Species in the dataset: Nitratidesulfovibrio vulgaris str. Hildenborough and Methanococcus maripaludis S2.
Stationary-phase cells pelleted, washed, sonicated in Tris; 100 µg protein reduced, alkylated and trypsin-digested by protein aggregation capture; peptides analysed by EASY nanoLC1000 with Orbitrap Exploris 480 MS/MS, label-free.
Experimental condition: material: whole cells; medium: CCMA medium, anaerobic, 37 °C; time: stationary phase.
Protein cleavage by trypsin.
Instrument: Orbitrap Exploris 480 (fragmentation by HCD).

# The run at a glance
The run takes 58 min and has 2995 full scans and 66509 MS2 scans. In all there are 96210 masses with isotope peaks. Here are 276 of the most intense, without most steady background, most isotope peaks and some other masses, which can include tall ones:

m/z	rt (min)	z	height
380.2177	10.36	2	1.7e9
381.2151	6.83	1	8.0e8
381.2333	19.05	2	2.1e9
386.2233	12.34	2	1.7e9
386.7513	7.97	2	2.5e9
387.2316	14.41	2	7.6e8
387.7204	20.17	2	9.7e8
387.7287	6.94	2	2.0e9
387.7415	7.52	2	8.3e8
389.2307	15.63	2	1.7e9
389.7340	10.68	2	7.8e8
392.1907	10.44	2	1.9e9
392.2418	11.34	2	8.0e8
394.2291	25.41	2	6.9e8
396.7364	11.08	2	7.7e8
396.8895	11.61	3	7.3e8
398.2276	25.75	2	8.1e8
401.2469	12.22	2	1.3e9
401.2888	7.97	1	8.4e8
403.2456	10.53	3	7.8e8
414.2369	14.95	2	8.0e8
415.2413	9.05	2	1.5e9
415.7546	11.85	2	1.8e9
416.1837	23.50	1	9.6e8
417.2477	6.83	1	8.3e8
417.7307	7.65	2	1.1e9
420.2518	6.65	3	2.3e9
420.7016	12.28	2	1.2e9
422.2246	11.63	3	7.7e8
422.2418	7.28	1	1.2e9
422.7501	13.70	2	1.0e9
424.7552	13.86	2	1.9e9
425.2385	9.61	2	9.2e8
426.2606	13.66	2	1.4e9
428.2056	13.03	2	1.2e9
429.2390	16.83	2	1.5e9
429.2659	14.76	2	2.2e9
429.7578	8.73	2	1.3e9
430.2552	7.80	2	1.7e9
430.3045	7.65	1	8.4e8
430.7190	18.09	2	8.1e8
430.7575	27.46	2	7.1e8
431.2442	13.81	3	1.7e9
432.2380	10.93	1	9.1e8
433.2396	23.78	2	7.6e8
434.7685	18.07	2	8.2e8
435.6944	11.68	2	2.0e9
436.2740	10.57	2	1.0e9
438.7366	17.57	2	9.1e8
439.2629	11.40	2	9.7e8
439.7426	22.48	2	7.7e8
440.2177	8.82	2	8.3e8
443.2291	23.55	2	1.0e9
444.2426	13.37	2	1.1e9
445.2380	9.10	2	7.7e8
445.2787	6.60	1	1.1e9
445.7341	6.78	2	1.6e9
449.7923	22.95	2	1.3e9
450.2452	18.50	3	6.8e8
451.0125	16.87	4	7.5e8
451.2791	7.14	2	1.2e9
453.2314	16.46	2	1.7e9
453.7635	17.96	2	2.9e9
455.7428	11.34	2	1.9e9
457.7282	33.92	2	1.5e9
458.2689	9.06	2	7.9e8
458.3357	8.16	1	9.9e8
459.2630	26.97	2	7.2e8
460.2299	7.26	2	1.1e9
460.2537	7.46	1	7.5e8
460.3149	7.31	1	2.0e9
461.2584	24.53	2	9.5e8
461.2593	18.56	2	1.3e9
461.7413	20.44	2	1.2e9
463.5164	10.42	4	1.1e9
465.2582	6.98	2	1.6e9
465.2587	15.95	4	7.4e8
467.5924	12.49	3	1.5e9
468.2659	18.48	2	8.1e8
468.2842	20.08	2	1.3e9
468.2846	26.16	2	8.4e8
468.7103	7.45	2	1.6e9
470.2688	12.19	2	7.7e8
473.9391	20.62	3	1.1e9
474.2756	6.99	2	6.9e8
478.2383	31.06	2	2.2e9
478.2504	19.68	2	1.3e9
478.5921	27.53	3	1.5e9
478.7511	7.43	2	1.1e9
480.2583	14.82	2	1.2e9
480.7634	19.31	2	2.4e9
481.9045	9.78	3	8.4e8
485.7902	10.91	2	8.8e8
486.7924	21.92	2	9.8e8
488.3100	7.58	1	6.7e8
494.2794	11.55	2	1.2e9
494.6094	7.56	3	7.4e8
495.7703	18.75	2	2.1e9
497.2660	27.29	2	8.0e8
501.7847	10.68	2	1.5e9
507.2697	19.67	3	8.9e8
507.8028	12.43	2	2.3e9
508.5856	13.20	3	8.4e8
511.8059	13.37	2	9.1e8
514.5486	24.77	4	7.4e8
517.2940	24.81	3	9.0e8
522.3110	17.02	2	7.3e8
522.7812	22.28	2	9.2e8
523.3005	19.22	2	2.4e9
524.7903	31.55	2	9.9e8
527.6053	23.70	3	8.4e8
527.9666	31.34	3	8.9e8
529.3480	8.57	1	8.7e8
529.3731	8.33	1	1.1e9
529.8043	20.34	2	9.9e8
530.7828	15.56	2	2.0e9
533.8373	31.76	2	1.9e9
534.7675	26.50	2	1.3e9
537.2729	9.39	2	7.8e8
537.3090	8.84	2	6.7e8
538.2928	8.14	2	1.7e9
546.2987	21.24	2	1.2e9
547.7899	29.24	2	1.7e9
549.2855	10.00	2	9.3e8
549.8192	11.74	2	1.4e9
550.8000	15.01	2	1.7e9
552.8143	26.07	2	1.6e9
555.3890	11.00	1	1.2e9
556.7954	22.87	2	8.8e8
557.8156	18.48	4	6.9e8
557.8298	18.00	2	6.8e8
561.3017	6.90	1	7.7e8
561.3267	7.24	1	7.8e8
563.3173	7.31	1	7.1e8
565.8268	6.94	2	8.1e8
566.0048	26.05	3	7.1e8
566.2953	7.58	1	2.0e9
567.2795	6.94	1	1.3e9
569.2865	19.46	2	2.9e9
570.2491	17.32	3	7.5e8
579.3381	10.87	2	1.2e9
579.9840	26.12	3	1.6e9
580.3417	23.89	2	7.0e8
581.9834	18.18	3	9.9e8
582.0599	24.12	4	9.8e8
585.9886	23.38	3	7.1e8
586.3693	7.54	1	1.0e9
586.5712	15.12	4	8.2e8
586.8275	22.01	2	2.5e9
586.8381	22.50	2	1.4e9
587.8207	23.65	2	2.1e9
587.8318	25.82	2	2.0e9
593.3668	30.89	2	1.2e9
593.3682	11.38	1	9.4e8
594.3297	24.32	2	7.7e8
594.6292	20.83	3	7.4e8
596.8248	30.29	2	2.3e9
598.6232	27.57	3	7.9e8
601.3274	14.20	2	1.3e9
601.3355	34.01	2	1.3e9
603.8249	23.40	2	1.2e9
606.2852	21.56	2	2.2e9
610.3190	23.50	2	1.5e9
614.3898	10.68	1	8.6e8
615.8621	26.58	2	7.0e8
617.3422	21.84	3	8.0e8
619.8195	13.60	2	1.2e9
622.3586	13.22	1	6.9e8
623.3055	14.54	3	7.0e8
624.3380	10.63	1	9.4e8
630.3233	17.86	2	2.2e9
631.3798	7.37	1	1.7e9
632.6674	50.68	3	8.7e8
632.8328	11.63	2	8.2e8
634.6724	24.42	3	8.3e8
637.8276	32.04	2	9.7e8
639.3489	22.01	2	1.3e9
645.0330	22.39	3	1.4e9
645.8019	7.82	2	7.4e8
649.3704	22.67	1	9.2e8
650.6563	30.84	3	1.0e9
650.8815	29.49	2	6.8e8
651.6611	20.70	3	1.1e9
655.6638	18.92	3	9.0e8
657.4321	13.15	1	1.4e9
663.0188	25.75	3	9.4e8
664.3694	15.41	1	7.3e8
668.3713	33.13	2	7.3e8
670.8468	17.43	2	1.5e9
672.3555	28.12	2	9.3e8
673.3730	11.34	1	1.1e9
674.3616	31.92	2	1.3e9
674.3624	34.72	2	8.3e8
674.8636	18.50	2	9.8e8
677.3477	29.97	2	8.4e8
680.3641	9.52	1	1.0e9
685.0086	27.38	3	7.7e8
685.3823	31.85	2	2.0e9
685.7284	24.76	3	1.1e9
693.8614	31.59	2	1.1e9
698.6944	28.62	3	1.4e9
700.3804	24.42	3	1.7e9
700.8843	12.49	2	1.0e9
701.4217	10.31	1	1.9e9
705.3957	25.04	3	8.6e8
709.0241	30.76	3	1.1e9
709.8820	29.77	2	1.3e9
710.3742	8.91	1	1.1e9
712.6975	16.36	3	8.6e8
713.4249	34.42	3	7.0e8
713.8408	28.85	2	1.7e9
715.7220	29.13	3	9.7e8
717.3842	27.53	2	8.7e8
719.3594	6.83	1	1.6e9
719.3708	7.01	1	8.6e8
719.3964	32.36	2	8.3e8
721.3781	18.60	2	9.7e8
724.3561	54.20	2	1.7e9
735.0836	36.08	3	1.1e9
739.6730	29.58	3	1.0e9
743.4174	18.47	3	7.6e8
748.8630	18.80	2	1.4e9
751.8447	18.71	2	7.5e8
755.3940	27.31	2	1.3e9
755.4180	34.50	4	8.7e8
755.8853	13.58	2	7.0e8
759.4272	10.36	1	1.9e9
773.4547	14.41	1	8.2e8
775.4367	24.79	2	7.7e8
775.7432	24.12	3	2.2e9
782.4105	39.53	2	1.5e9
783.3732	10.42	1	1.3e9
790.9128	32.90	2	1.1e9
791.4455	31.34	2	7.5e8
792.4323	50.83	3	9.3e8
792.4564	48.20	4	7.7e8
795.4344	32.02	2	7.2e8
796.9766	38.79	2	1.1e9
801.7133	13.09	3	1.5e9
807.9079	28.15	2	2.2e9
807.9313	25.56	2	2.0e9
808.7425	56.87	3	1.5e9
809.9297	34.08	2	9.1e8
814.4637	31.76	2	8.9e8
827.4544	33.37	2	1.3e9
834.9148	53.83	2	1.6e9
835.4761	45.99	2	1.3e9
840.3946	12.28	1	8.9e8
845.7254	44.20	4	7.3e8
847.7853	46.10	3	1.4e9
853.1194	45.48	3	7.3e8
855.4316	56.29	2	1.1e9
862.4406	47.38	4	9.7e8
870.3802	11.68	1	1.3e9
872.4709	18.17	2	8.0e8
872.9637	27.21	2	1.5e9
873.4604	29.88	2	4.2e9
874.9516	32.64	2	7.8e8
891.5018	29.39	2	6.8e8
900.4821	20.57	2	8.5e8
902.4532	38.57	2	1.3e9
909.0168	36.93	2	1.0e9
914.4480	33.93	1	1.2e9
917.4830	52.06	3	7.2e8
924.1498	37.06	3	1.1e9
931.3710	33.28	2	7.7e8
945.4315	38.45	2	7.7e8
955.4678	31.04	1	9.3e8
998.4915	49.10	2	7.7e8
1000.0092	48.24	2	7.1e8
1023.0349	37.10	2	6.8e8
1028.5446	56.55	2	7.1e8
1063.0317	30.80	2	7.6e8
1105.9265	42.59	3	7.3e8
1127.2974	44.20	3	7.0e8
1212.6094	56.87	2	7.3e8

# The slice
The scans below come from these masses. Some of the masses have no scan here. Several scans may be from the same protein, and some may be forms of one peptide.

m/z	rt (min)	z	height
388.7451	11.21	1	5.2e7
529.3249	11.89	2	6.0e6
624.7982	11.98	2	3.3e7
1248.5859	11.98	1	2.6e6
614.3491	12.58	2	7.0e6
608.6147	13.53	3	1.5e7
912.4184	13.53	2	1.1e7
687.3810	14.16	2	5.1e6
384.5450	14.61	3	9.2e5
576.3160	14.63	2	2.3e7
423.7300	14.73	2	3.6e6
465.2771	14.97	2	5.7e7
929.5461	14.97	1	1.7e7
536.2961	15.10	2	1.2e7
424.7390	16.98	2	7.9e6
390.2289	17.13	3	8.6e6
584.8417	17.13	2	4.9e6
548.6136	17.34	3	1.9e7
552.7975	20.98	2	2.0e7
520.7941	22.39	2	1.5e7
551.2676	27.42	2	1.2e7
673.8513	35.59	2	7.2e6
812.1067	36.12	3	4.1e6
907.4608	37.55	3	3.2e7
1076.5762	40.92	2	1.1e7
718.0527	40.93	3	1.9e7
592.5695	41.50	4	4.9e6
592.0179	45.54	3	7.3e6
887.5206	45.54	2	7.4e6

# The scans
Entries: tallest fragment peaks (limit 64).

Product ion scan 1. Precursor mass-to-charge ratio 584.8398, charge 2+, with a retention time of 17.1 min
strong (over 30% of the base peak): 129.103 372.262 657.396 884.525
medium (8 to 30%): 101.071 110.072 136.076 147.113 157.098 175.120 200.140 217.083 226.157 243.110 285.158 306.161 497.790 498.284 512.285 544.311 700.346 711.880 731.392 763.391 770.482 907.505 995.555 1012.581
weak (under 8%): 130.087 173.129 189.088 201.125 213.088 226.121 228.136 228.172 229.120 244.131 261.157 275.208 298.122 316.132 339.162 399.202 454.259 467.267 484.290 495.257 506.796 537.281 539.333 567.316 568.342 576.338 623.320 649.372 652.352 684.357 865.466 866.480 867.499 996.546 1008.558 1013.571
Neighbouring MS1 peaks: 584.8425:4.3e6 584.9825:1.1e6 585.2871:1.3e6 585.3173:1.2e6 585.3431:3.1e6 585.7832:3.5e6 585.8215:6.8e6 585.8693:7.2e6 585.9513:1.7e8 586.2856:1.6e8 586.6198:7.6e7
Fragment matches: 147.113 (y1), 275.208 (y2), 372.262 (y3), 544.311 (y5), 657.396 (y6), 770.482 (y7), 884.525 (y8), 1012.581 (y9), 506.796 (y9(2+)), 157.098 (b2), 285.158 (b3), 399.202 (b4), 512.285 (b5), 130.087 (y1-NH3), 867.499 (y8-NH3), 995.555 (y9-NH3), 497.790 (y9-H2O(2+)), 498.284 (y9-NH3(2+)), 495.257 (b5-NH3), 129.103 (a2), 484.290 (a5), 200.140 (VQ-CO internal), 213.088 (DP internal), 226.157 (PK internal), 228.136 (VQ internal), 243.110 (QN internal), 101.071 (Q immonium)
Rank 1: GVQNLLGDPKK
Estimated confidence: very high, 99%
Source protein: MatE family member (Drug/sodium antiporters) (MMP0166, Q6M0V2, Methanococcus maripaludis)

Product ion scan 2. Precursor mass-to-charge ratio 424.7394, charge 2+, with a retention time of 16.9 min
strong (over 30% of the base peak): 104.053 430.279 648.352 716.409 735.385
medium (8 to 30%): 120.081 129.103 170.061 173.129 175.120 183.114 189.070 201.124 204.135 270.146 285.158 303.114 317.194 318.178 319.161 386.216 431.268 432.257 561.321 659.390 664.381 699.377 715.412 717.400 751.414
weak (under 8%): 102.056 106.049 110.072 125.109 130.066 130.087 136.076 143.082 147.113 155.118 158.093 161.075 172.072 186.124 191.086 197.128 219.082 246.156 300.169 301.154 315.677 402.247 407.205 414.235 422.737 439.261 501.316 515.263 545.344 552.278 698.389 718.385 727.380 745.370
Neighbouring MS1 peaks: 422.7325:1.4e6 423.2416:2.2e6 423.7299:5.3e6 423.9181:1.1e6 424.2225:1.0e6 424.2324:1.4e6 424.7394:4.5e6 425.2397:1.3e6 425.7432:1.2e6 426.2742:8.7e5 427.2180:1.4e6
Fragment matches: 175.120 (y1), 246.156 (y2), 317.194 (y3), 430.279 (y4), 561.321 (y5), 648.352 (y6), 735.385 (y7), 201.124 (b2), 158.093 (y1-NH3), 300.169 (y3-NH3), 315.677 (y6-H2O(2+)), 183.114 (b2-H2O), 270.146 (b3-H2O), 173.129 (a2), 143.082 (AA internal), 191.086 (SM-CO internal), 219.082 (SM internal), 104.053 (M immonium)
Rank 1: LSSMLAAR
Estimated confidence: very high, 99%
Source protein: Glycosyl transferase, group 1 family protein (DVU_0280, Q72FD4, Nitratidesulfovibrio vulgaris)

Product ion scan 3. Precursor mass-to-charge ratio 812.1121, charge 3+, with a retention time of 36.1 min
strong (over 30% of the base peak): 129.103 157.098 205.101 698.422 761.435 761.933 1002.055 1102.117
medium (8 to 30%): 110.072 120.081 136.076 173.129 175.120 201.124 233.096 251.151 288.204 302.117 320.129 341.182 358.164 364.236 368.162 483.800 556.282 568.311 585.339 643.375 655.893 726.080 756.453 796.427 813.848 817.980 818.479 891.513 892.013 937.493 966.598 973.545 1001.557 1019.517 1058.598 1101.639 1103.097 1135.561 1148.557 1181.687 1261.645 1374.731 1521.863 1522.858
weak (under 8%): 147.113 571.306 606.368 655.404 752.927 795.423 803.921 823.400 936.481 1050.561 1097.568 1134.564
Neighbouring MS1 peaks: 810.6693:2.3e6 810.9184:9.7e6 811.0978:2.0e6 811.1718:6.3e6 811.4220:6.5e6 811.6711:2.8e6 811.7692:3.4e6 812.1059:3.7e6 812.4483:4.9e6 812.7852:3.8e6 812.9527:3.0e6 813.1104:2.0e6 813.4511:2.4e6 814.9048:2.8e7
Fragment matches: 147.113 (y1), 643.375 (y5), 756.453 (y6), 966.598 (y8), 483.800 (y8(2+)), 1181.687 (y10), 655.404 (y11(2+)), 1521.863 (y13), 761.435 (y13(2+)), 817.980 (y14(2+)), 891.513 (y15(2+)), 1001.557 (y17(2+)), 233.096 (b2), 320.129 (b3), 129.103 (y1-H2O), 752.927 (y13-NH3(2+)), 302.117 (b3-H2O), 205.101 (a2), 341.182 (PDK internal), 368.162 (GYF internal), 120.081 (F immonium), 136.076 (Y immonium), 761.933 (y13(2+) iso1), 1522.858 (y13 iso1)
Rank 1: TMSIGYFLPDKNTPIIWRGPK
Estimated confidence: very high, 99%
Source protein: Iron-sulfur cluster carrier protein (MMP0704, Q6LZC5, Methanococcus maripaludis)

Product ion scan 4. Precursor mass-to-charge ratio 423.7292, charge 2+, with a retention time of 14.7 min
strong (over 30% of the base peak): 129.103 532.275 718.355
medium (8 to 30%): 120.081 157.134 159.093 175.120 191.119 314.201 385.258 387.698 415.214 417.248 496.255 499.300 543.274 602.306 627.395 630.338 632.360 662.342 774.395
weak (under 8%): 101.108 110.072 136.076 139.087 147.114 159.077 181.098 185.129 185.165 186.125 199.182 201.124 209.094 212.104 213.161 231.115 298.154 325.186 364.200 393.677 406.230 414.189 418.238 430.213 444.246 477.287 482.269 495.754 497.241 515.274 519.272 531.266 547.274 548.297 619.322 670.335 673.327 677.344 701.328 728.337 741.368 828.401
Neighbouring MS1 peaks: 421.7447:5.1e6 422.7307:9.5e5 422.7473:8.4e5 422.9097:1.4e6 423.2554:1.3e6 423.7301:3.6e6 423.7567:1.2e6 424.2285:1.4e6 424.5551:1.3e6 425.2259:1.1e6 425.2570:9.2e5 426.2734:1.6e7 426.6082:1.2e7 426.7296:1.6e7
Fragment matches: 175.120 (y1), 718.355 (y6), 186.125 (b2), 701.328 (y6-NH3), 101.108 (a1), 415.214 (p-NH3(2+)), 136.076 (Y immonium)
Rank 1: KGYPPER
Estimated confidence: moderate, 80%
Alternatives: anything else (very low, 20%)
Source protein: Type I restriction enzyme M protein (HNP87_001417, A0A7J9NIY8, Methanococcus maripaludis), if the peptide is right

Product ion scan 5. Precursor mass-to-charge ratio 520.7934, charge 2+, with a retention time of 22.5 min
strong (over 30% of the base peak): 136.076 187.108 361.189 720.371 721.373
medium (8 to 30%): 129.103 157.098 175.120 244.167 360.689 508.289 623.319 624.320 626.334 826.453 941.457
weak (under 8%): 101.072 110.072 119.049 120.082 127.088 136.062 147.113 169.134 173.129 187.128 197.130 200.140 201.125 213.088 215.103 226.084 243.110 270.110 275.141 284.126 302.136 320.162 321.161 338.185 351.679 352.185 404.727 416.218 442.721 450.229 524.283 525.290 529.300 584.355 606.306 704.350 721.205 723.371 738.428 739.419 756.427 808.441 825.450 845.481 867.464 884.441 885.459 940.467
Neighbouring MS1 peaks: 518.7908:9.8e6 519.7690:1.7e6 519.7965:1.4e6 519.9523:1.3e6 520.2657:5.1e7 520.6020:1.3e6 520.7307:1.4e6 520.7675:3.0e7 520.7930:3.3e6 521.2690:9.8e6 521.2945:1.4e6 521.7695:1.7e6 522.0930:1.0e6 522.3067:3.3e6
Compared with scan 1, this peptide measures about 128.09 Da lighter. Shared peaks include that scan's b2 and y1. Moved by the same mass: that scan's y3 to 244.167 (y2 here), y5 to 416.218 (y4 here), y6 to 529.300 (y5 here), y8 to 756.427 (y7 here).
Fragment matches: 147.113 (y1), 244.167 (y2), 416.218 (y4), 529.300 (y5), 756.427 (y7), 157.098 (b2), 867.464 (y8-NH3), 129.103 (a2), 101.072 (Q immonium)
Rank 1: GVQNLLGDPK
Estimated confidence: high, 90%
Source protein: MatE family member (Drug/sodium antiporters) (MMP0166, Q6M0V2, Methanococcus maripaludis)
Another precursor seems to contribute: VGYPDGLYR, charge 2, m/z 520.27; its peaks: 175.120 (y1), 320.162 (b3), 338.185 (y2), 508.289 (y4), 623.319 (y5), 720.371 (y6)

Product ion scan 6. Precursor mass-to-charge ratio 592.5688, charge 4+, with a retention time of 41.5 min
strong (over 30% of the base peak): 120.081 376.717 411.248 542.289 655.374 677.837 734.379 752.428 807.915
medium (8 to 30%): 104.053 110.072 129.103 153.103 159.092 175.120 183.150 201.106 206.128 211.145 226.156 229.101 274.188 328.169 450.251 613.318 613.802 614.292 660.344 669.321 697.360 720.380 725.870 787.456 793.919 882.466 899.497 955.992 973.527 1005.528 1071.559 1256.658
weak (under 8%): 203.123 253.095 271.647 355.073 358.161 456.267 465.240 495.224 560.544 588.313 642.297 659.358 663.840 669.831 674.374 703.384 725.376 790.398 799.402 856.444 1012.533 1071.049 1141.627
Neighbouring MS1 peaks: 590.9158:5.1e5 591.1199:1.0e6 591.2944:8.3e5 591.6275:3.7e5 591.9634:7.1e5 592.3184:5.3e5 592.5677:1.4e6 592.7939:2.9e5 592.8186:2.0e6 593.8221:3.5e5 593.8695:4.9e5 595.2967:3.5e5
Fragment matches: none
Rank 1: unassigned

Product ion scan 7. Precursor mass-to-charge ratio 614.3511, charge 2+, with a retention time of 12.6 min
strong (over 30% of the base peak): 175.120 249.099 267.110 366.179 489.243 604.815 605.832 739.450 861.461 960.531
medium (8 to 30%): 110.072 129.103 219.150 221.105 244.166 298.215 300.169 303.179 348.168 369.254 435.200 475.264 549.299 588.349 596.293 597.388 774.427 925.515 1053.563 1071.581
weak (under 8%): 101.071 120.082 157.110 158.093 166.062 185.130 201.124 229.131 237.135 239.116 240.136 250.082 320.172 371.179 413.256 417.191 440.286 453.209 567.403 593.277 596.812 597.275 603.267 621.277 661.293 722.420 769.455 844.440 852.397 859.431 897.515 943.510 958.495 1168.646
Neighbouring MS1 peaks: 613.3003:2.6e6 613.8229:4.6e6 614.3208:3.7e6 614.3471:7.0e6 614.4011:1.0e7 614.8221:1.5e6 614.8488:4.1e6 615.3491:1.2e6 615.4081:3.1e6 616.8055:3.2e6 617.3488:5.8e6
Fragment matches: 175.120 (y1), 303.179 (y2), 489.243 (y4), 661.293 (y6), 859.431 (y8), 958.495 (y9), 1071.581 (y10), 567.403 (b5), 739.450 (b7), 925.515 (b9), 157.110 (y1-H2O), 158.093 (y1-NH3), 722.420 (b7-NH3), 897.515 (a9), 605.832 (p-NH3(2+)), 298.215 (VVV internal), 101.071 (Q immonium)
Rank 1: RLVVVGDGEQR
Estimated confidence: very high, 99%
Source protein: Glycosyl transferase, group 1 family protein (DVU_0280, Q72FD4, Nitratidesulfovibrio vulgaris)
Another precursor seems to contribute: EHVSWIGKDR, charge 2, m/z 613.82; its peaks: 267.110 (b2), 366.179 (b3), 453.209 (b4), 475.264 (y4), 588.349 (y5), 774.427 (y6), 861.461 (y7), 960.531 (y8)

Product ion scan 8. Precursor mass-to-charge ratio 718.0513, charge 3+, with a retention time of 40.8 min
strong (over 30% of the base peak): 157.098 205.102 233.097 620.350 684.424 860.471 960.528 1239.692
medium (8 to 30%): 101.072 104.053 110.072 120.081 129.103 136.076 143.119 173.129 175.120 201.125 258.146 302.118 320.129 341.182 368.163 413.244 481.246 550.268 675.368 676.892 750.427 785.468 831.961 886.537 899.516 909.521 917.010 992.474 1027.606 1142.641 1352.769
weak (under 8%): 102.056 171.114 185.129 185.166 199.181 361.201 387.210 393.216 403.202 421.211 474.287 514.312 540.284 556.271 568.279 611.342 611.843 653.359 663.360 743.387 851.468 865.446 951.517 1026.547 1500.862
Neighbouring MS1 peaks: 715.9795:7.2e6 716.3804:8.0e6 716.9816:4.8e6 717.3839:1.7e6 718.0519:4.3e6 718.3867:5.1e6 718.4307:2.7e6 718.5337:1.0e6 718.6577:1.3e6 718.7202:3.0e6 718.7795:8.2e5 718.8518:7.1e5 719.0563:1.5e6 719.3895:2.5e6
Relative to scan 3, this peptide measures about 282.18 Da lighter. Shared peaks include that scan's b2 and b3. Shifted by that mass, divided by the ion's charge: that scan's y5 to 361.201 (y2 here), y8 to 684.424 (y5 here), y10 to 899.516 (y7 here), y11(2+) to 514.312 (y8(2+) here), y13 to 1239.692 (y10 here).
Fragment matches: 175.120 (y1), 361.201 (y2), 474.287 (y3), 684.424 (y5), 785.468 (y6), 899.516 (y7), 1027.606 (y8), 514.312 (y8(2+)), 1142.641 (y9), 1239.692 (y10), 620.350 (y10(2+)), 1352.769 (y11), 676.892 (y11(2+)), 750.427 (y12(2+)), 831.961 (y13(2+)), 860.471 (y14(2+)), 917.010 (y15(2+)), 960.528 (y16(2+)), 233.097 (b2), 320.129 (b3), 611.342 (y10-H2O(2+)), 611.843 (y10-NH3(2+)), 851.468 (y14-H2O(2+)), 951.517 (y16-H2O(2+)), 302.118 (b3-H2O), 205.102 (a2), 143.119 (IG-CO internal), 171.114 (IG internal), 173.129 (SI-CO internal), 201.125 (SI internal), 258.146 (SIG internal), 341.182 (PDK internal), 368.163 (GYF internal), 421.211 (SIGY internal), 481.246 (IGYF internal), 104.053 (M immonium), 120.081 (F immonium), 136.076 (Y immonium)
Rank 1: TMSIGYFLPDKNTPIIWR
Estimated confidence: very high, 99%
Source protein: Iron-sulfur cluster carrier protein (MMP0704, Q6LZC5, Methanococcus maripaludis)

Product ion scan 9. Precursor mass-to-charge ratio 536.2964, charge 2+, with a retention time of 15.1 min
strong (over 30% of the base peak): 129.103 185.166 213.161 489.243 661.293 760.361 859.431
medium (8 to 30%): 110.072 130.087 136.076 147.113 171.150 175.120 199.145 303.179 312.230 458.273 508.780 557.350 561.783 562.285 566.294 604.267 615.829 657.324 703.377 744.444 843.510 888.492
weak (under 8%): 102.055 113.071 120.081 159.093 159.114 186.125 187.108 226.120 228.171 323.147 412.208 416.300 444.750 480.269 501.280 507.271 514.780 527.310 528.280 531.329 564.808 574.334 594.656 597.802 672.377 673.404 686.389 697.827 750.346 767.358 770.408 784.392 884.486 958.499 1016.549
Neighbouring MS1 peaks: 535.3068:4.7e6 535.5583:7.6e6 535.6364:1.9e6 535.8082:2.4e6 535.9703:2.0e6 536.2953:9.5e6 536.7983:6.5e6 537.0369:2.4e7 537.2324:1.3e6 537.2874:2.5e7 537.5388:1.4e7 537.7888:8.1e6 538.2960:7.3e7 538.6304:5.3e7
Compared with scan 7, this peptide measures about 156.11 Da lighter. Shared peaks include scan 7's y1, y2, y4, y6, y8 and y9.
Fragment matches: 175.120 (y1), 303.179 (y2), 489.243 (y4), 604.267 (y5), 661.293 (y6), 760.361 (y7), 859.431 (y8), 958.499 (y9), 213.161 (b2), 312.230 (b3), 185.166 (a2), 171.150 (VV-CO internal), 199.145 (VV internal), 102.055 (E immonium)
Rank 1: LVVVGDGEQR
Estimated confidence: very high, 99%
Source protein: Glycosyl transferase, group 1 family protein (DVU_0280, Q72FD4, Nitratidesulfovibrio vulgaris)
Another precursor seems to contribute: VKVAVTGALGR, charge 2, m/z 535.84; its peaks: 228.171 (b2), 574.334 (y6), 673.404 (y7), 744.444 (y8), 843.510 (y9)

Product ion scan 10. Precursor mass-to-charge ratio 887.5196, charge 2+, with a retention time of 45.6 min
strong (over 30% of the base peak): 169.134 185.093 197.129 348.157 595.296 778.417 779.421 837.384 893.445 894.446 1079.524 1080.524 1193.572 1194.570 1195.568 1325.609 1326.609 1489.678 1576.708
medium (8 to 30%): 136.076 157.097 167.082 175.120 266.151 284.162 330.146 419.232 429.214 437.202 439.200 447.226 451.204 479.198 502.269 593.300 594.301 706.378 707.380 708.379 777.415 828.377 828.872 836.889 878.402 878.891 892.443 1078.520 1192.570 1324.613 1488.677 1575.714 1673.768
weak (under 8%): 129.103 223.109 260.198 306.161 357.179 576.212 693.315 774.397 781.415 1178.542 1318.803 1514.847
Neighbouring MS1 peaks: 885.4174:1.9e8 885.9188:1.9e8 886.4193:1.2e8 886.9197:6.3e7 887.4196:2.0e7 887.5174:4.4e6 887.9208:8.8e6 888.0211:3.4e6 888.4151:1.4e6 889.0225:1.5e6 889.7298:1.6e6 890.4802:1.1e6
Fragment matches: 260.198 (y2), 1318.803 (y11), 357.179 (b3), 1514.847 (b13), 129.103 (y1-H2O)
Rank 1: ELNVFFLGRIPLDIK
Estimated confidence: low, 60%
Alternatives: anything else (low, 40%)
Source protein: Iron-sulfur cluster carrier protein (MMP0704, Q6LZC5, Methanococcus maripaludis), if the peptide is right

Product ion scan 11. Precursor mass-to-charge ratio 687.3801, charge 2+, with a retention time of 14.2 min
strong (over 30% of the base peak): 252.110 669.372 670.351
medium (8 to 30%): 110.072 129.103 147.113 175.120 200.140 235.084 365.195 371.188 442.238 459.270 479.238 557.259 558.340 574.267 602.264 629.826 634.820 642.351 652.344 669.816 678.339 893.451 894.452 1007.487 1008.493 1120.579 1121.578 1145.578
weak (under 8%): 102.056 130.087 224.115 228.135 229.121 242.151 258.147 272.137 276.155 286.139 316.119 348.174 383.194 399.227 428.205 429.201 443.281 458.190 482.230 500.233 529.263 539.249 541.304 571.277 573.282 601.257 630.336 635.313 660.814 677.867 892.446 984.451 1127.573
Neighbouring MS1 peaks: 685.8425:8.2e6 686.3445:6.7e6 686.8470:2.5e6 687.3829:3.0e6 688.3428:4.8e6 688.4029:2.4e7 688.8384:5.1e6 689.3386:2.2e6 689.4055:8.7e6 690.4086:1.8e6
Fragment matches: none
Rank 1: no confident match

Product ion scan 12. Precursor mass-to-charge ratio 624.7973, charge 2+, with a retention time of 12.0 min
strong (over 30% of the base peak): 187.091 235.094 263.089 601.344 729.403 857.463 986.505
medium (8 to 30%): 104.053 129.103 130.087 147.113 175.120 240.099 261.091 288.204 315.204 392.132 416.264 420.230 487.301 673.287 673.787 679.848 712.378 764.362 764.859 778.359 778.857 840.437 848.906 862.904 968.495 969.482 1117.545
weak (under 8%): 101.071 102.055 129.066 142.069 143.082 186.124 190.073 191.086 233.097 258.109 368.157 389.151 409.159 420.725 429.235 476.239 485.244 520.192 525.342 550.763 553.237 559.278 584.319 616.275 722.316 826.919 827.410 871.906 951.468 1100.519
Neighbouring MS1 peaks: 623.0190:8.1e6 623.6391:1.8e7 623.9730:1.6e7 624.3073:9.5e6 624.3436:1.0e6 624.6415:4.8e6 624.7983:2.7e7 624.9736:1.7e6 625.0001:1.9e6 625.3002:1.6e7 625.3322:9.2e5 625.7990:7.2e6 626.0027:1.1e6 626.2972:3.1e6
Fragment matches: 175.120 (y1), 288.204 (y2), 416.264 (y3), 487.301 (y4), 601.344 (y5), 729.403 (y6), 857.463 (y7), 429.235 (y7(2+)), 986.505 (y8), 1117.545 (y9), 559.278 (y9(2+)), 263.089 (b2), 392.132 (b3), 520.192 (b4), 584.319 (y5-NH3), 712.378 (y6-NH3), 840.437 (y7-NH3), 420.725 (y7-NH3(2+)), 968.495 (y8-H2O), 969.482 (y8-NH3), 485.244 (y8-NH3(2+)), 1100.519 (y9-NH3), 550.763 (y9-NH3(2+)), 235.094 (a2), 233.097 (ME-CO internal), 240.099 (EQ-H2O internal), 258.109 (EQ internal), 261.091 (ME internal), 389.151 (MEQ internal), 101.071 (Q immonium), 102.055 (E immonium), 104.053 (M immonium)
Rank 1: MMEQQNAQIR
Estimated confidence: very high, 99%
Source protein: Iron-sulfur cluster carrier protein (MMP0704, Q6LZC5, Methanococcus maripaludis)

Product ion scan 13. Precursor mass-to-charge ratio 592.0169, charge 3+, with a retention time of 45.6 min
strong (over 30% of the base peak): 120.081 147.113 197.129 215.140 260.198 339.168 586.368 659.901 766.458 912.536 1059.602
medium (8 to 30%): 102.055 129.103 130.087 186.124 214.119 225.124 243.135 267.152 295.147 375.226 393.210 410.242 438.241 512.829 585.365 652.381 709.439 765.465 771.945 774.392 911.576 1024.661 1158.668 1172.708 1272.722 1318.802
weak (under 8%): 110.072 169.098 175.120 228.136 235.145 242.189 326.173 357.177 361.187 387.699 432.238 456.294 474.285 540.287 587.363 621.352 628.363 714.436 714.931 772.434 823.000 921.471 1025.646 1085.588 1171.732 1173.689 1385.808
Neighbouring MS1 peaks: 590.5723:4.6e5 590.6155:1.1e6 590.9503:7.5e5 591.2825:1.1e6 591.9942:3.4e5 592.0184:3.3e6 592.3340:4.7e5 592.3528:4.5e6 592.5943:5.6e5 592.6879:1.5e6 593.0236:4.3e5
Fragment matches: 147.113 (y1), 260.198 (y2), 375.226 (y3), 585.365 (y5), 911.576 (y8), 456.294 (y8(2+)), 1024.661 (y9), 512.829 (y9(2+)), 1171.732 (y10), 586.368 (y10(2+)), 1318.802 (y11), 659.901 (y11(2+)), 709.439 (y12(2+)), 766.458 (y13(2+)), 823.000 (y14(2+)), 243.135 (b2), 357.177 (b3), 129.103 (y1-H2O), 130.087 (y1-NH3), 242.189 (y2-H2O), 225.124 (b2-H2O), 339.168 (b3-H2O), 438.241 (b4-H2O), 102.055 (a1), 215.140 (a2), 186.124 (NV-CO internal), 214.119 (NV internal), 228.136 (LN internal), 267.152 (FF-CO internal), 295.147 (FF internal), 326.173 (PLD internal), 361.187 (NVF internal), 474.285 (FLGR internal), 120.081 (F immonium)
Rank 1: ELNVFFLGRIPLDIK
Estimated confidence: very high, 99%
Source protein: Iron-sulfur cluster carrier protein (MMP0704, Q6LZC5, Methanococcus maripaludis)

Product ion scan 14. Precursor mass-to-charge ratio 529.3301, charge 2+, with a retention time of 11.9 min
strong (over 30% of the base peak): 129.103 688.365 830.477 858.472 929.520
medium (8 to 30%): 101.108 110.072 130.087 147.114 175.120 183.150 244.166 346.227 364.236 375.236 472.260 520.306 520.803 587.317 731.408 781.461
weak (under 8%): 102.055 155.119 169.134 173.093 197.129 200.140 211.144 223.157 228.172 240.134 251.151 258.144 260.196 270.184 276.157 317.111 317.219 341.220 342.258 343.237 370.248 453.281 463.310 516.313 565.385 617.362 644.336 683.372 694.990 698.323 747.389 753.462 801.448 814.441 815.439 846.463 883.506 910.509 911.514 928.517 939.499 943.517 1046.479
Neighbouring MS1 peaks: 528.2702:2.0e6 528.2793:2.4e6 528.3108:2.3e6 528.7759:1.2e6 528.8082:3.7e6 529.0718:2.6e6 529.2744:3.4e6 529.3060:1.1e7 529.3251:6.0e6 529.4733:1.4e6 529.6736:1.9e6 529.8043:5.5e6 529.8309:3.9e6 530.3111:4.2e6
Fragment matches: 175.120 (y1), 516.313 (y4), 617.362 (y5), 731.408 (y6), 830.477 (y7), 228.172 (b2), 211.144 (b2-NH3), 101.108 (a1), 102.055 (E immonium)
Rank 1: KVVNTVLER
Estimated confidence: high, 90%
Source protein: Iron-sulfur cluster carrier protein (MMP0704, Q6LZC5, Methanococcus maripaludis)
Another precursor seems to contribute: KAGITPDSIR, charge 2, m/z 529.31; its peaks: 200.140 (b2), 370.248 (b4), 375.236 (y3), 587.317 (y5), 683.372 (b7), 688.365 (y6), 801.448 (y7), 858.472 (y8)

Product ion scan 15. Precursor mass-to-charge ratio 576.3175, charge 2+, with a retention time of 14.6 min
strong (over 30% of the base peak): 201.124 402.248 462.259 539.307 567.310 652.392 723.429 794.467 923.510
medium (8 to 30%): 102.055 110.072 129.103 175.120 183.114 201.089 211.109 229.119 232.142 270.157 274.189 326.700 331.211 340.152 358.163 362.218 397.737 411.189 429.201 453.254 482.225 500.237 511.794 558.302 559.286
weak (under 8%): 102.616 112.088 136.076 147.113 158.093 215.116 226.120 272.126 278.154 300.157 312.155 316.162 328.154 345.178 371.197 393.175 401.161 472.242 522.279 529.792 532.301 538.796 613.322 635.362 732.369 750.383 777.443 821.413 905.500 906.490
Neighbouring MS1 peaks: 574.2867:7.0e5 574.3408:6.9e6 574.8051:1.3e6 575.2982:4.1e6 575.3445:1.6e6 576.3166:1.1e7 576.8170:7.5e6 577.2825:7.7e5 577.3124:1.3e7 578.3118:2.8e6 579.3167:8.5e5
Fragment matches: 232.142 (y2), 331.211 (y3), 402.248 (y4), 539.307 (y5), 270.157 (y5(2+)), 652.392 (y6), 326.700 (y6(2+)), 723.429 (y7), 362.218 (y7(2+)), 794.467 (y8), 397.737 (y8(2+)), 923.510 (y9), 462.259 (y9(2+)), 511.794 (y10(2+)), 229.119 (b2), 358.163 (b3), 429.201 (b4), 500.237 (b5), 613.322 (b6), 750.383 (b7), 821.413 (b8), 538.796 (b10(2+)), 215.116 (y2-NH3), 522.279 (y5-NH3), 635.362 (y6-NH3), 777.443 (y8-NH3), 905.500 (y9-H2O), 906.490 (y9-NH3), 453.254 (y9-H2O(2+)), 211.109 (b2-H2O), 340.152 (b3-H2O), 411.189 (b4-H2O), 482.225 (b5-H2O), 732.369 (b7-H2O), 529.792 (b10-H2O(2+)), 102.055 (a1), 201.124 (a2), 472.242 (a5), 567.310 (p-H2O(2+)), 201.089 (EA internal), 272.126 (EAA internal), 300.157 (VEA internal), 371.197 (VEAA internal), 110.072 (H immonium), 112.088 (R-NH3 immonium)
Rank 1: EVEAALHAVRG
Estimated confidence: very high, 99%
Source protein: Glycosyl transferase, group 1 family protein (DVU_0280, Q72FD4, Nitratidesulfovibrio vulgaris)

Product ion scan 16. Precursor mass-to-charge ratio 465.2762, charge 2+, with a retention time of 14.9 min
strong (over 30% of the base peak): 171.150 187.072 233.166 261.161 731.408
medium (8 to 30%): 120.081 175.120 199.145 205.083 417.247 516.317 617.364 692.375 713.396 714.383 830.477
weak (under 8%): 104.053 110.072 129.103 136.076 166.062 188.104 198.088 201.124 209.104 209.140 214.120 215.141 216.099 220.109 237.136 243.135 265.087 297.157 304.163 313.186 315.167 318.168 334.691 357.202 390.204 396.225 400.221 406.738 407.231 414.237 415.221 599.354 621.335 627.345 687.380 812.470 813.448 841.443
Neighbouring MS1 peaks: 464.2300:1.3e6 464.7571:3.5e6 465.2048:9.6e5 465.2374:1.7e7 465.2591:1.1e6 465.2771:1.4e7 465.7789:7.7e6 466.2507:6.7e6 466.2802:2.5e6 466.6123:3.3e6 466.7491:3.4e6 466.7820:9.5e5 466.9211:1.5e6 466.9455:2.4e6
Relative to scan 14, the neutral mass is about 128.11 Da lighter. The peaks in common include that scan's y1, y4, y5, y6 and y7.
Fragment matches: 175.120 (y1), 304.163 (y2), 417.247 (y3), 516.317 (y4), 617.364 (y5), 731.408 (y6), 830.477 (y7), 199.145 (b2), 313.186 (b3), 414.237 (b4), 400.221 (y3-NH3), 599.354 (y5-H2O), 713.396 (y6-H2O), 714.383 (y6-NH3), 357.202 (y6-H2O(2+)), 812.470 (y7-H2O), 813.448 (y7-NH3), 406.738 (y7-H2O(2+)), 407.231 (y7-NH3(2+)), 396.225 (b4-H2O), 171.150 (a2), 188.104 (NT-CO internal), 198.088 (NT-H2O internal), 201.124 (TV internal), 214.120 (VN internal), 215.141 (LE-CO internal), 216.099 (NT internal), 243.135 (LE internal), 297.157 (VNT-H2O internal), 315.167 (VNT internal)
Rank 1: VVNTVLER
Estimated confidence: very high, 99%
Source protein: Iron-sulfur cluster carrier protein (MMP0704, Q6LZC5, Methanococcus maripaludis)

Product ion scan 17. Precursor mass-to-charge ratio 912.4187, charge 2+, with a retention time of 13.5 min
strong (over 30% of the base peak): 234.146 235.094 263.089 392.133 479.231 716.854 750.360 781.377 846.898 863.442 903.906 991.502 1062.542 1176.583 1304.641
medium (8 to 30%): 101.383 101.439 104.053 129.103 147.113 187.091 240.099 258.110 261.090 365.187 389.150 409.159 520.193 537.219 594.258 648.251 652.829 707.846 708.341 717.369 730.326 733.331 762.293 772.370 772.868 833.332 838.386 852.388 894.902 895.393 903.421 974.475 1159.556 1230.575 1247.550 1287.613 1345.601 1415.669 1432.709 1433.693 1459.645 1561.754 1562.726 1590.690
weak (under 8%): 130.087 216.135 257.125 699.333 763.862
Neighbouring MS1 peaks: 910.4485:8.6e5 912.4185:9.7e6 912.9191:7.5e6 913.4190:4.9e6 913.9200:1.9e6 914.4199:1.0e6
Against scan 12, this peptide measures about 575.24 Da heavier. The peaks in common include scan 12's b2, b3 and b4. Moved by the same mass: scan 12's y1 to 750.360 (y6 here), y2 to 863.442 (y7 here), y3 to 991.502 (y8 here), y4 to 1062.542 (y9 here), y5 to 1176.583 (y10 here).
Fragment matches: 147.113 (y1), 234.146 (y2), 365.187 (y3), 479.231 (y4), 594.258 (y5), 750.360 (y6), 863.442 (y7), 991.502 (y8), 1062.542 (y9), 1176.583 (y10), 1304.641 (y11), 652.829 (y11(2+)), 1432.709 (y12), 716.854 (y12(2+)), 1561.754 (y13), 781.377 (y13(2+)), 846.898 (y14(2+)), 263.089 (b2), 392.133 (b3), 520.193 (b4), 648.251 (b5), 762.293 (b6), 833.332 (b7), 1230.575 (b10), 1345.601 (b11), 1459.645 (b12), 730.326 (b12(2+)), 1590.690 (b13), 129.103 (y1-H2O), 130.087 (y1-NH3), 216.135 (y2-H2O), 733.331 (y6-NH3), 974.475 (y8-NH3), 1159.556 (y10-NH3), 1287.613 (y11-NH3), 1415.669 (y12-NH3), 707.846 (y12-H2O(2+)), 708.341 (y12-NH3(2+)), 772.370 (y13-H2O(2+)), 772.868 (y13-NH3(2+)), 838.386 (y14-NH3(2+)), 235.094 (a2), 903.421 (p-H2O(2+)), 903.906 (p-NH3(2+)), 240.099 (EQ-H2O internal), 257.125 (QQ internal), 258.110 (EQ internal), 261.090 (ME internal), 389.150 (MEQ internal), 104.053 (M immonium)
Rank 1: MMEQQNAQIRDNMSK
Estimated confidence: very high, 99%
Source protein: Iron-sulfur cluster carrier protein (MMP0704, Q6LZC5, Methanococcus maripaludis)

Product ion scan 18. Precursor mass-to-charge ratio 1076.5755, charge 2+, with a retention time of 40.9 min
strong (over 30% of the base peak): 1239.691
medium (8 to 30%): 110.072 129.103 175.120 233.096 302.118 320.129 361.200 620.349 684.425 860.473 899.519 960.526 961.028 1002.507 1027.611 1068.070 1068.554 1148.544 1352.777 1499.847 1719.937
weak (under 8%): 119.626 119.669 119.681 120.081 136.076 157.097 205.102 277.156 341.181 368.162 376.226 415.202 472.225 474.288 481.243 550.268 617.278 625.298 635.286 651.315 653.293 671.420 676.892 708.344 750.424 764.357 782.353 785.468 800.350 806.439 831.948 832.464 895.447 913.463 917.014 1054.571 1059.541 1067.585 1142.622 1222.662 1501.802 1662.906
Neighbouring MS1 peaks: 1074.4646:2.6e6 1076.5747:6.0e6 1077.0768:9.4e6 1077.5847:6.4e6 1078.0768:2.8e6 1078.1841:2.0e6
Same neutral mass as scan 8, in a different charge state and at about the same time. Recurring here: scan 8's y10(2+), y11, y11(2+), y12(2+), y13(2+), y14(2+), y15(2+) and y16(2+).
Fragment matches: 175.120 (y1), 361.200 (y2), 474.288 (y3), 684.425 (y5), 785.468 (y6), 899.519 (y7), 1027.611 (y8), 1142.622 (y9), 1239.691 (y10), 620.349 (y10(2+)), 1352.777 (y11), 676.892 (y11(2+)), 1499.847 (y12), 750.424 (y12(2+)), 1662.906 (y13), 831.948 (y13(2+)), 1719.937 (y14), 860.473 (y14(2+)), 917.014 (y15(2+)), 960.526 (y16(2+)), 233.096 (b2), 320.129 (b3), 653.293 (b6), 913.463 (b8), 1222.662 (y10-NH3), 302.118 (b3-H2O), 415.202 (b4-H2O), 472.225 (b5-H2O), 635.286 (b6-H2O), 782.353 (b7-H2O), 895.447 (b8-H2O), 205.102 (a2), 1067.585 (p-H2O(2+)), 1068.070 (p-NH3(2+)), 341.181 (PDK internal), 368.162 (GYF internal), 120.081 (F immonium), 136.076 (Y immonium), 961.028 (y16(2+) iso1)
Rank 1: TMSIGYFLPDKNTPIIWR
Estimated confidence: very high, 99%
Source protein: Iron-sulfur cluster carrier protein (MMP0704, Q6LZC5, Methanococcus maripaludis)

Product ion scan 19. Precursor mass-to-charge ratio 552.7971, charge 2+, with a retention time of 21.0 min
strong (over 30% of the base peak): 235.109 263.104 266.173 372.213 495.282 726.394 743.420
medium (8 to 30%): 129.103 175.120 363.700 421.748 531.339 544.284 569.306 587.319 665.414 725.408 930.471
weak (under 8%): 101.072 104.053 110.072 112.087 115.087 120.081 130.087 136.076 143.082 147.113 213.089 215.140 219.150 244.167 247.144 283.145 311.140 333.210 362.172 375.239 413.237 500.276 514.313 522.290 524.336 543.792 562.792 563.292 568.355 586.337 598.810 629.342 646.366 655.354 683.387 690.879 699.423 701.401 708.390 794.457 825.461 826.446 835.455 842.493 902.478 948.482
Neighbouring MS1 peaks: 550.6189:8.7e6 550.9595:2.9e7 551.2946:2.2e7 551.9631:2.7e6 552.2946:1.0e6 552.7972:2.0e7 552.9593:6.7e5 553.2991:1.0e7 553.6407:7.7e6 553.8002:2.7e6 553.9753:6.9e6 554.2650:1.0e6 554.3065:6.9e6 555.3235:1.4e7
Fragment matches: 175.120 (y1), 531.339 (y4), 266.173 (y4(2+)), 646.366 (y5), 743.420 (y6), 372.213 (y6(2+)), 842.493 (y7), 421.748 (y7(2+)), 495.282 (y8(2+)), 263.104 (b2), 362.172 (b3), 930.471 (b8), 514.313 (y4-NH3), 629.342 (y5-NH3), 725.408 (y6-H2O), 726.394 (y6-NH3), 363.700 (y6-NH3(2+)), 825.461 (y7-NH3), 413.237 (y7-NH3(2+)), 235.109 (a2), 902.478 (a8), 543.792 (p-H2O(2+)), 544.284 (p-NH3(2+)), 213.089 (PD internal), 219.150 (FV-CO internal), 247.144 (FV internal), 569.306 (PDSLR internal), 112.087 (R-NH3 immonium), 120.081 (F immonium)
Rank 1: DFVPDSLRR
Estimated confidence: very high, 99%
Source protein: Glycosyl transferase, group 1 family protein (DVU_0280, Q72FD4, Nitratidesulfovibrio vulgaris)

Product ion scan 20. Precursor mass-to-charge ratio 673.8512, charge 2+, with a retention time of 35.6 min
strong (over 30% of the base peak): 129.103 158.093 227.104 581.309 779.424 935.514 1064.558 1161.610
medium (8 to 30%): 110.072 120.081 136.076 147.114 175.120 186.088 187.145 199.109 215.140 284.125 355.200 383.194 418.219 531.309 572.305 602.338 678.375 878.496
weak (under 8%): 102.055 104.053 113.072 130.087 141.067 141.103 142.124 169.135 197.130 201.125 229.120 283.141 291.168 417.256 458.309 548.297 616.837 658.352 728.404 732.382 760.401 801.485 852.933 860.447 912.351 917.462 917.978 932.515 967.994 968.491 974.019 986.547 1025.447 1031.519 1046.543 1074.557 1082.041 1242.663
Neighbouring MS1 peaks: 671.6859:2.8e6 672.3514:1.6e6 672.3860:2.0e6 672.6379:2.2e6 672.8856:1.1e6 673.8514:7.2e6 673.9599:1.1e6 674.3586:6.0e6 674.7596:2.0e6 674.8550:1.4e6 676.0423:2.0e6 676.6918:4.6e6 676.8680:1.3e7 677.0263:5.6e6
Fragment matches: 175.120 (y1), 418.219 (y3), 531.309 (y4), 678.375 (y5), 779.424 (y6), 878.496 (y7), 935.514 (y8), 1064.558 (y9), 1161.610 (y10), 581.309 (y10(2+)), 186.088 (b2), 283.141 (b3), 1046.543 (y9-H2O), 572.305 (y10-H2O(2+)), 968.491 (b10-H2O), 158.093 (a2), 199.109 (PE-CO internal), 201.125 (VT internal), 227.104 (PE internal), 284.125 (PEG internal), 383.194 (PEGV internal), 102.055 (E immonium), 120.081 (F immonium)
Rank 1: NAPEGVTFLGWR
Estimated confidence: very high, 99%
Source protein: Glycosyl transferase, group 1 family protein (DVU_0280, Q72FD4, Nitratidesulfovibrio vulgaris)

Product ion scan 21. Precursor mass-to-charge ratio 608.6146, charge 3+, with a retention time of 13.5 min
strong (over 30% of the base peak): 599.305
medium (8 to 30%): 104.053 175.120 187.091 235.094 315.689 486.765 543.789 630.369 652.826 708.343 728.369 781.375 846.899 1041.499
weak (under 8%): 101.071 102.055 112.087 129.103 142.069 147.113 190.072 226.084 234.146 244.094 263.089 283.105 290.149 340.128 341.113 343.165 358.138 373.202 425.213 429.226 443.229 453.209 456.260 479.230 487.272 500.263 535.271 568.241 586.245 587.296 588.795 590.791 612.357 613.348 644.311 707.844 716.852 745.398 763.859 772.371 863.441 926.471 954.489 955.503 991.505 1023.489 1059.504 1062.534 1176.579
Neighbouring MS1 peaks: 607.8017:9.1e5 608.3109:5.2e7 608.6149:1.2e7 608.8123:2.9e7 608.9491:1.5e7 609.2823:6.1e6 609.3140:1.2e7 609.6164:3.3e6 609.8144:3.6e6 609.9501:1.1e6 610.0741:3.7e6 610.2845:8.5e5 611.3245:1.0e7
Same neutral mass as scan 17, in a different charge state and at about the same time. Recurring here: scan 17's y7, y8, y9, y10, y11(2+), y12(2+), y13(2+) and y14(2+).
Fragment matches: 147.113 (y1), 234.146 (y2), 479.230 (y4), 863.441 (y7), 991.505 (y8), 1062.534 (y9), 1176.579 (y10), 588.795 (y10(2+)), 652.826 (y11(2+)), 716.852 (y12(2+)), 781.375 (y13(2+)), 846.899 (y14(2+)), 263.089 (b2), 129.103 (y1-H2O), 644.311 (y11-NH3(2+)), 707.844 (y12-H2O(2+)), 708.343 (y12-NH3(2+)), 772.371 (y13-H2O(2+)), 235.094 (a2), 101.071 (Q immonium), 102.055 (E immonium), 104.053 (M immonium), 112.087 (R-NH3 immonium)
Rank 1: MMEQQNAQIRDNMSK
Estimated confidence: very high, 99%
Source protein: Iron-sulfur cluster carrier protein (MMP0704, Q6LZC5, Methanococcus maripaludis)
Another precursor seems to contribute: ENGGIDLARDR, charge 2, m/z 608.31; its peaks: 175.120 (y1), 244.094 (b2), 290.149 (y2), 358.138 (b4), 586.245 (b6), 630.369 (y5), 745.398 (y6), 926.471 (b9), 1041.499 (b10)

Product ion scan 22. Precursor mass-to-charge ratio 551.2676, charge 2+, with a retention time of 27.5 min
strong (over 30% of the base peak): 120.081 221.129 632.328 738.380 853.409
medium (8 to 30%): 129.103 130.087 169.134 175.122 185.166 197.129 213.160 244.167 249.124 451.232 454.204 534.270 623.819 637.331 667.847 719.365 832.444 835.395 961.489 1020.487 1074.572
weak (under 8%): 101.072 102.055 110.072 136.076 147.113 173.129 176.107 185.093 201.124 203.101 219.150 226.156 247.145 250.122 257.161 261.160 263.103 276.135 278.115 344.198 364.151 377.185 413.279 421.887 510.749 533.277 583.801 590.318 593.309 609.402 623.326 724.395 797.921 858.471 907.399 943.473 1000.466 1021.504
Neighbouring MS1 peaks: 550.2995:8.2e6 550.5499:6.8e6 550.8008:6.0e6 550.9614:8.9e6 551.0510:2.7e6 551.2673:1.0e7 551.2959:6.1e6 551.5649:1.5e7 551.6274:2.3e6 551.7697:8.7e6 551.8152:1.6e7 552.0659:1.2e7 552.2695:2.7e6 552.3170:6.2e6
Fragment matches: 175.122 (y1), 451.232 (y3), 637.331 (y5), 738.380 (y6), 853.409 (y7), 1000.466 (y8), 249.124 (b2), 364.151 (b3), 533.277 (y4-NH3), 835.395 (y7-H2O), 221.129 (a2), 219.150 (VF-CO internal), 247.145 (VF internal), 263.103 (FD internal), 102.055 (E immonium), 120.081 (F immonium)
Rank 1: TFDTSVFER
Estimated confidence: very high, 99%
Source protein: Glycosyl transferase, group 1 family protein (DVU_0280, Q72FD4, Nitratidesulfovibrio vulgaris)
Another precursor seems to contribute: TTVFQLEIEEEGKK, charge 3, m/z 550.96; its peaks: 147.113 (y1), 203.101 (b2), 590.318 (y5), 832.444 (y7), 961.489 (y8), 1074.572 (y9)

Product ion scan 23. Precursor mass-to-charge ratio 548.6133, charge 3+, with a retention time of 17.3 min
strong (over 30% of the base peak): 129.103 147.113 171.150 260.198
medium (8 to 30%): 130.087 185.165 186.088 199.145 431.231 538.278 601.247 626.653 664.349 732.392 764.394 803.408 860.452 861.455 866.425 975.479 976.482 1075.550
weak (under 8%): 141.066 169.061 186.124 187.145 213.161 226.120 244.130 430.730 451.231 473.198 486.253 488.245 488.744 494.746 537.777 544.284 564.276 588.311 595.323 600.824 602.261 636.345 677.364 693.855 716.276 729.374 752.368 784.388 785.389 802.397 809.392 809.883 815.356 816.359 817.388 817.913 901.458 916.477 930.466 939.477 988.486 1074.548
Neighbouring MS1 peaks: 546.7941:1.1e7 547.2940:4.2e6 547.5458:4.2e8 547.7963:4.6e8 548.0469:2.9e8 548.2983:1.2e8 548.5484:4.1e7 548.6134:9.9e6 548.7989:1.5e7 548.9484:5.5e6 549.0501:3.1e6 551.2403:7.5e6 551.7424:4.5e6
Fragment matches: none
Rank 1: no confident match

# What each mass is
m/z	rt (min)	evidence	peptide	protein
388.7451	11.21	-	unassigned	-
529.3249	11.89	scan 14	KVVNTVLER	MMP0704
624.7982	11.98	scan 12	MMEQQNAQIR	MMP0704
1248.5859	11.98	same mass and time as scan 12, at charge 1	MMEQQNAQIR	MMP0704
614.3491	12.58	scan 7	RLVVVGDGEQR	Glycosyl transferase, group 1 family protein (Q72FD4)
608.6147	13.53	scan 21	MMEQQNAQIRDNMSK	MMP0704
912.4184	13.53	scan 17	MMEQQNAQIRDNMSK	MMP0704
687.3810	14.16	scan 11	unassigned	-
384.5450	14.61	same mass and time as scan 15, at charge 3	EVEAALHAVRG	Glycosyl transferase, group 1 family protein (Q72FD4)
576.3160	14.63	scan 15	EVEAALHAVRG	Glycosyl transferase, group 1 family protein (Q72FD4)
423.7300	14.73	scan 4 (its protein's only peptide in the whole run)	KGYPPER (uncertain)	Type I restriction enzyme M protein (A0A7J9NIY8), if the peptide is right (rests on one peptide)
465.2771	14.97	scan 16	VVNTVLER	MMP0704
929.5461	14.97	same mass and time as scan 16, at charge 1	VVNTVLER	MMP0704
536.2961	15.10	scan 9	LVVVGDGEQR	Glycosyl transferase, group 1 family protein (Q72FD4)
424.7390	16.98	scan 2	LSSMLAAR	Glycosyl transferase, group 1 family protein (Q72FD4)
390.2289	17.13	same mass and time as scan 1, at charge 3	GVQNLLGDPKK	MatE family member (Drug/sodium antiporters) (Q6M0V2)
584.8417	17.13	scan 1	GVQNLLGDPKK	MatE family member (Drug/sodium antiporters) (Q6M0V2)
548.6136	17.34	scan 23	unassigned	-
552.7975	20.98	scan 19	DFVPDSLRR	Glycosyl transferase, group 1 family protein (Q72FD4)
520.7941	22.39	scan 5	GVQNLLGDPK	MatE family member (Drug/sodium antiporters) (Q6M0V2)
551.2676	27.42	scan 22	TFDTSVFER	Glycosyl transferase, group 1 family protein (Q72FD4)
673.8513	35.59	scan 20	NAPEGVTFLGWR	Glycosyl transferase, group 1 family protein (Q72FD4)
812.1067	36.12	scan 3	TMSIGYFLPDKNTPIIWRGPK	MMP0704
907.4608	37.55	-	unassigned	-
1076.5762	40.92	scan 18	TMSIGYFLPDKNTPIIWR	MMP0704
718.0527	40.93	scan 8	TMSIGYFLPDKNTPIIWR	MMP0704
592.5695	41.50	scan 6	unassigned	-
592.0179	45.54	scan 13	ELNVFFLGRIPLDIK	MMP0704
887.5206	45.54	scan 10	ELNVFFLGRIPLDIK (uncertain)	MMP0704, if the peptide is right

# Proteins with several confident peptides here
- Scans 1 and 5: 2 peptides of MatE family member (Drug/sodium antiporters) (MMP0166, Q6M0V2, Methanococcus maripaludis). These scans cover residues 6-16 of its 460 residues.
- Scans 2, 7, 9, 15, 19, 20 and 22: 7 peptides of Glycosyl transferase, group 1 family protein (DVU_0280, Q72FD4, Nitratidesulfovibrio vulgaris). These scans cover residues 42-49, 238-248, 254-265, 344-352, 356-364 and 369-379 of its 379 residues.
- Scans 3, 8, 12, 13, 14, 16, 17, 18 and 21: 7 peptides of Iron-sulfur cluster carrier protein (MMP0704, Q6LZC5, Methanococcus maripaludis). These scans cover residues 24-38, 113-133, 239-253 and 277-285 of its 289 residues. Scan 10 may belong here too.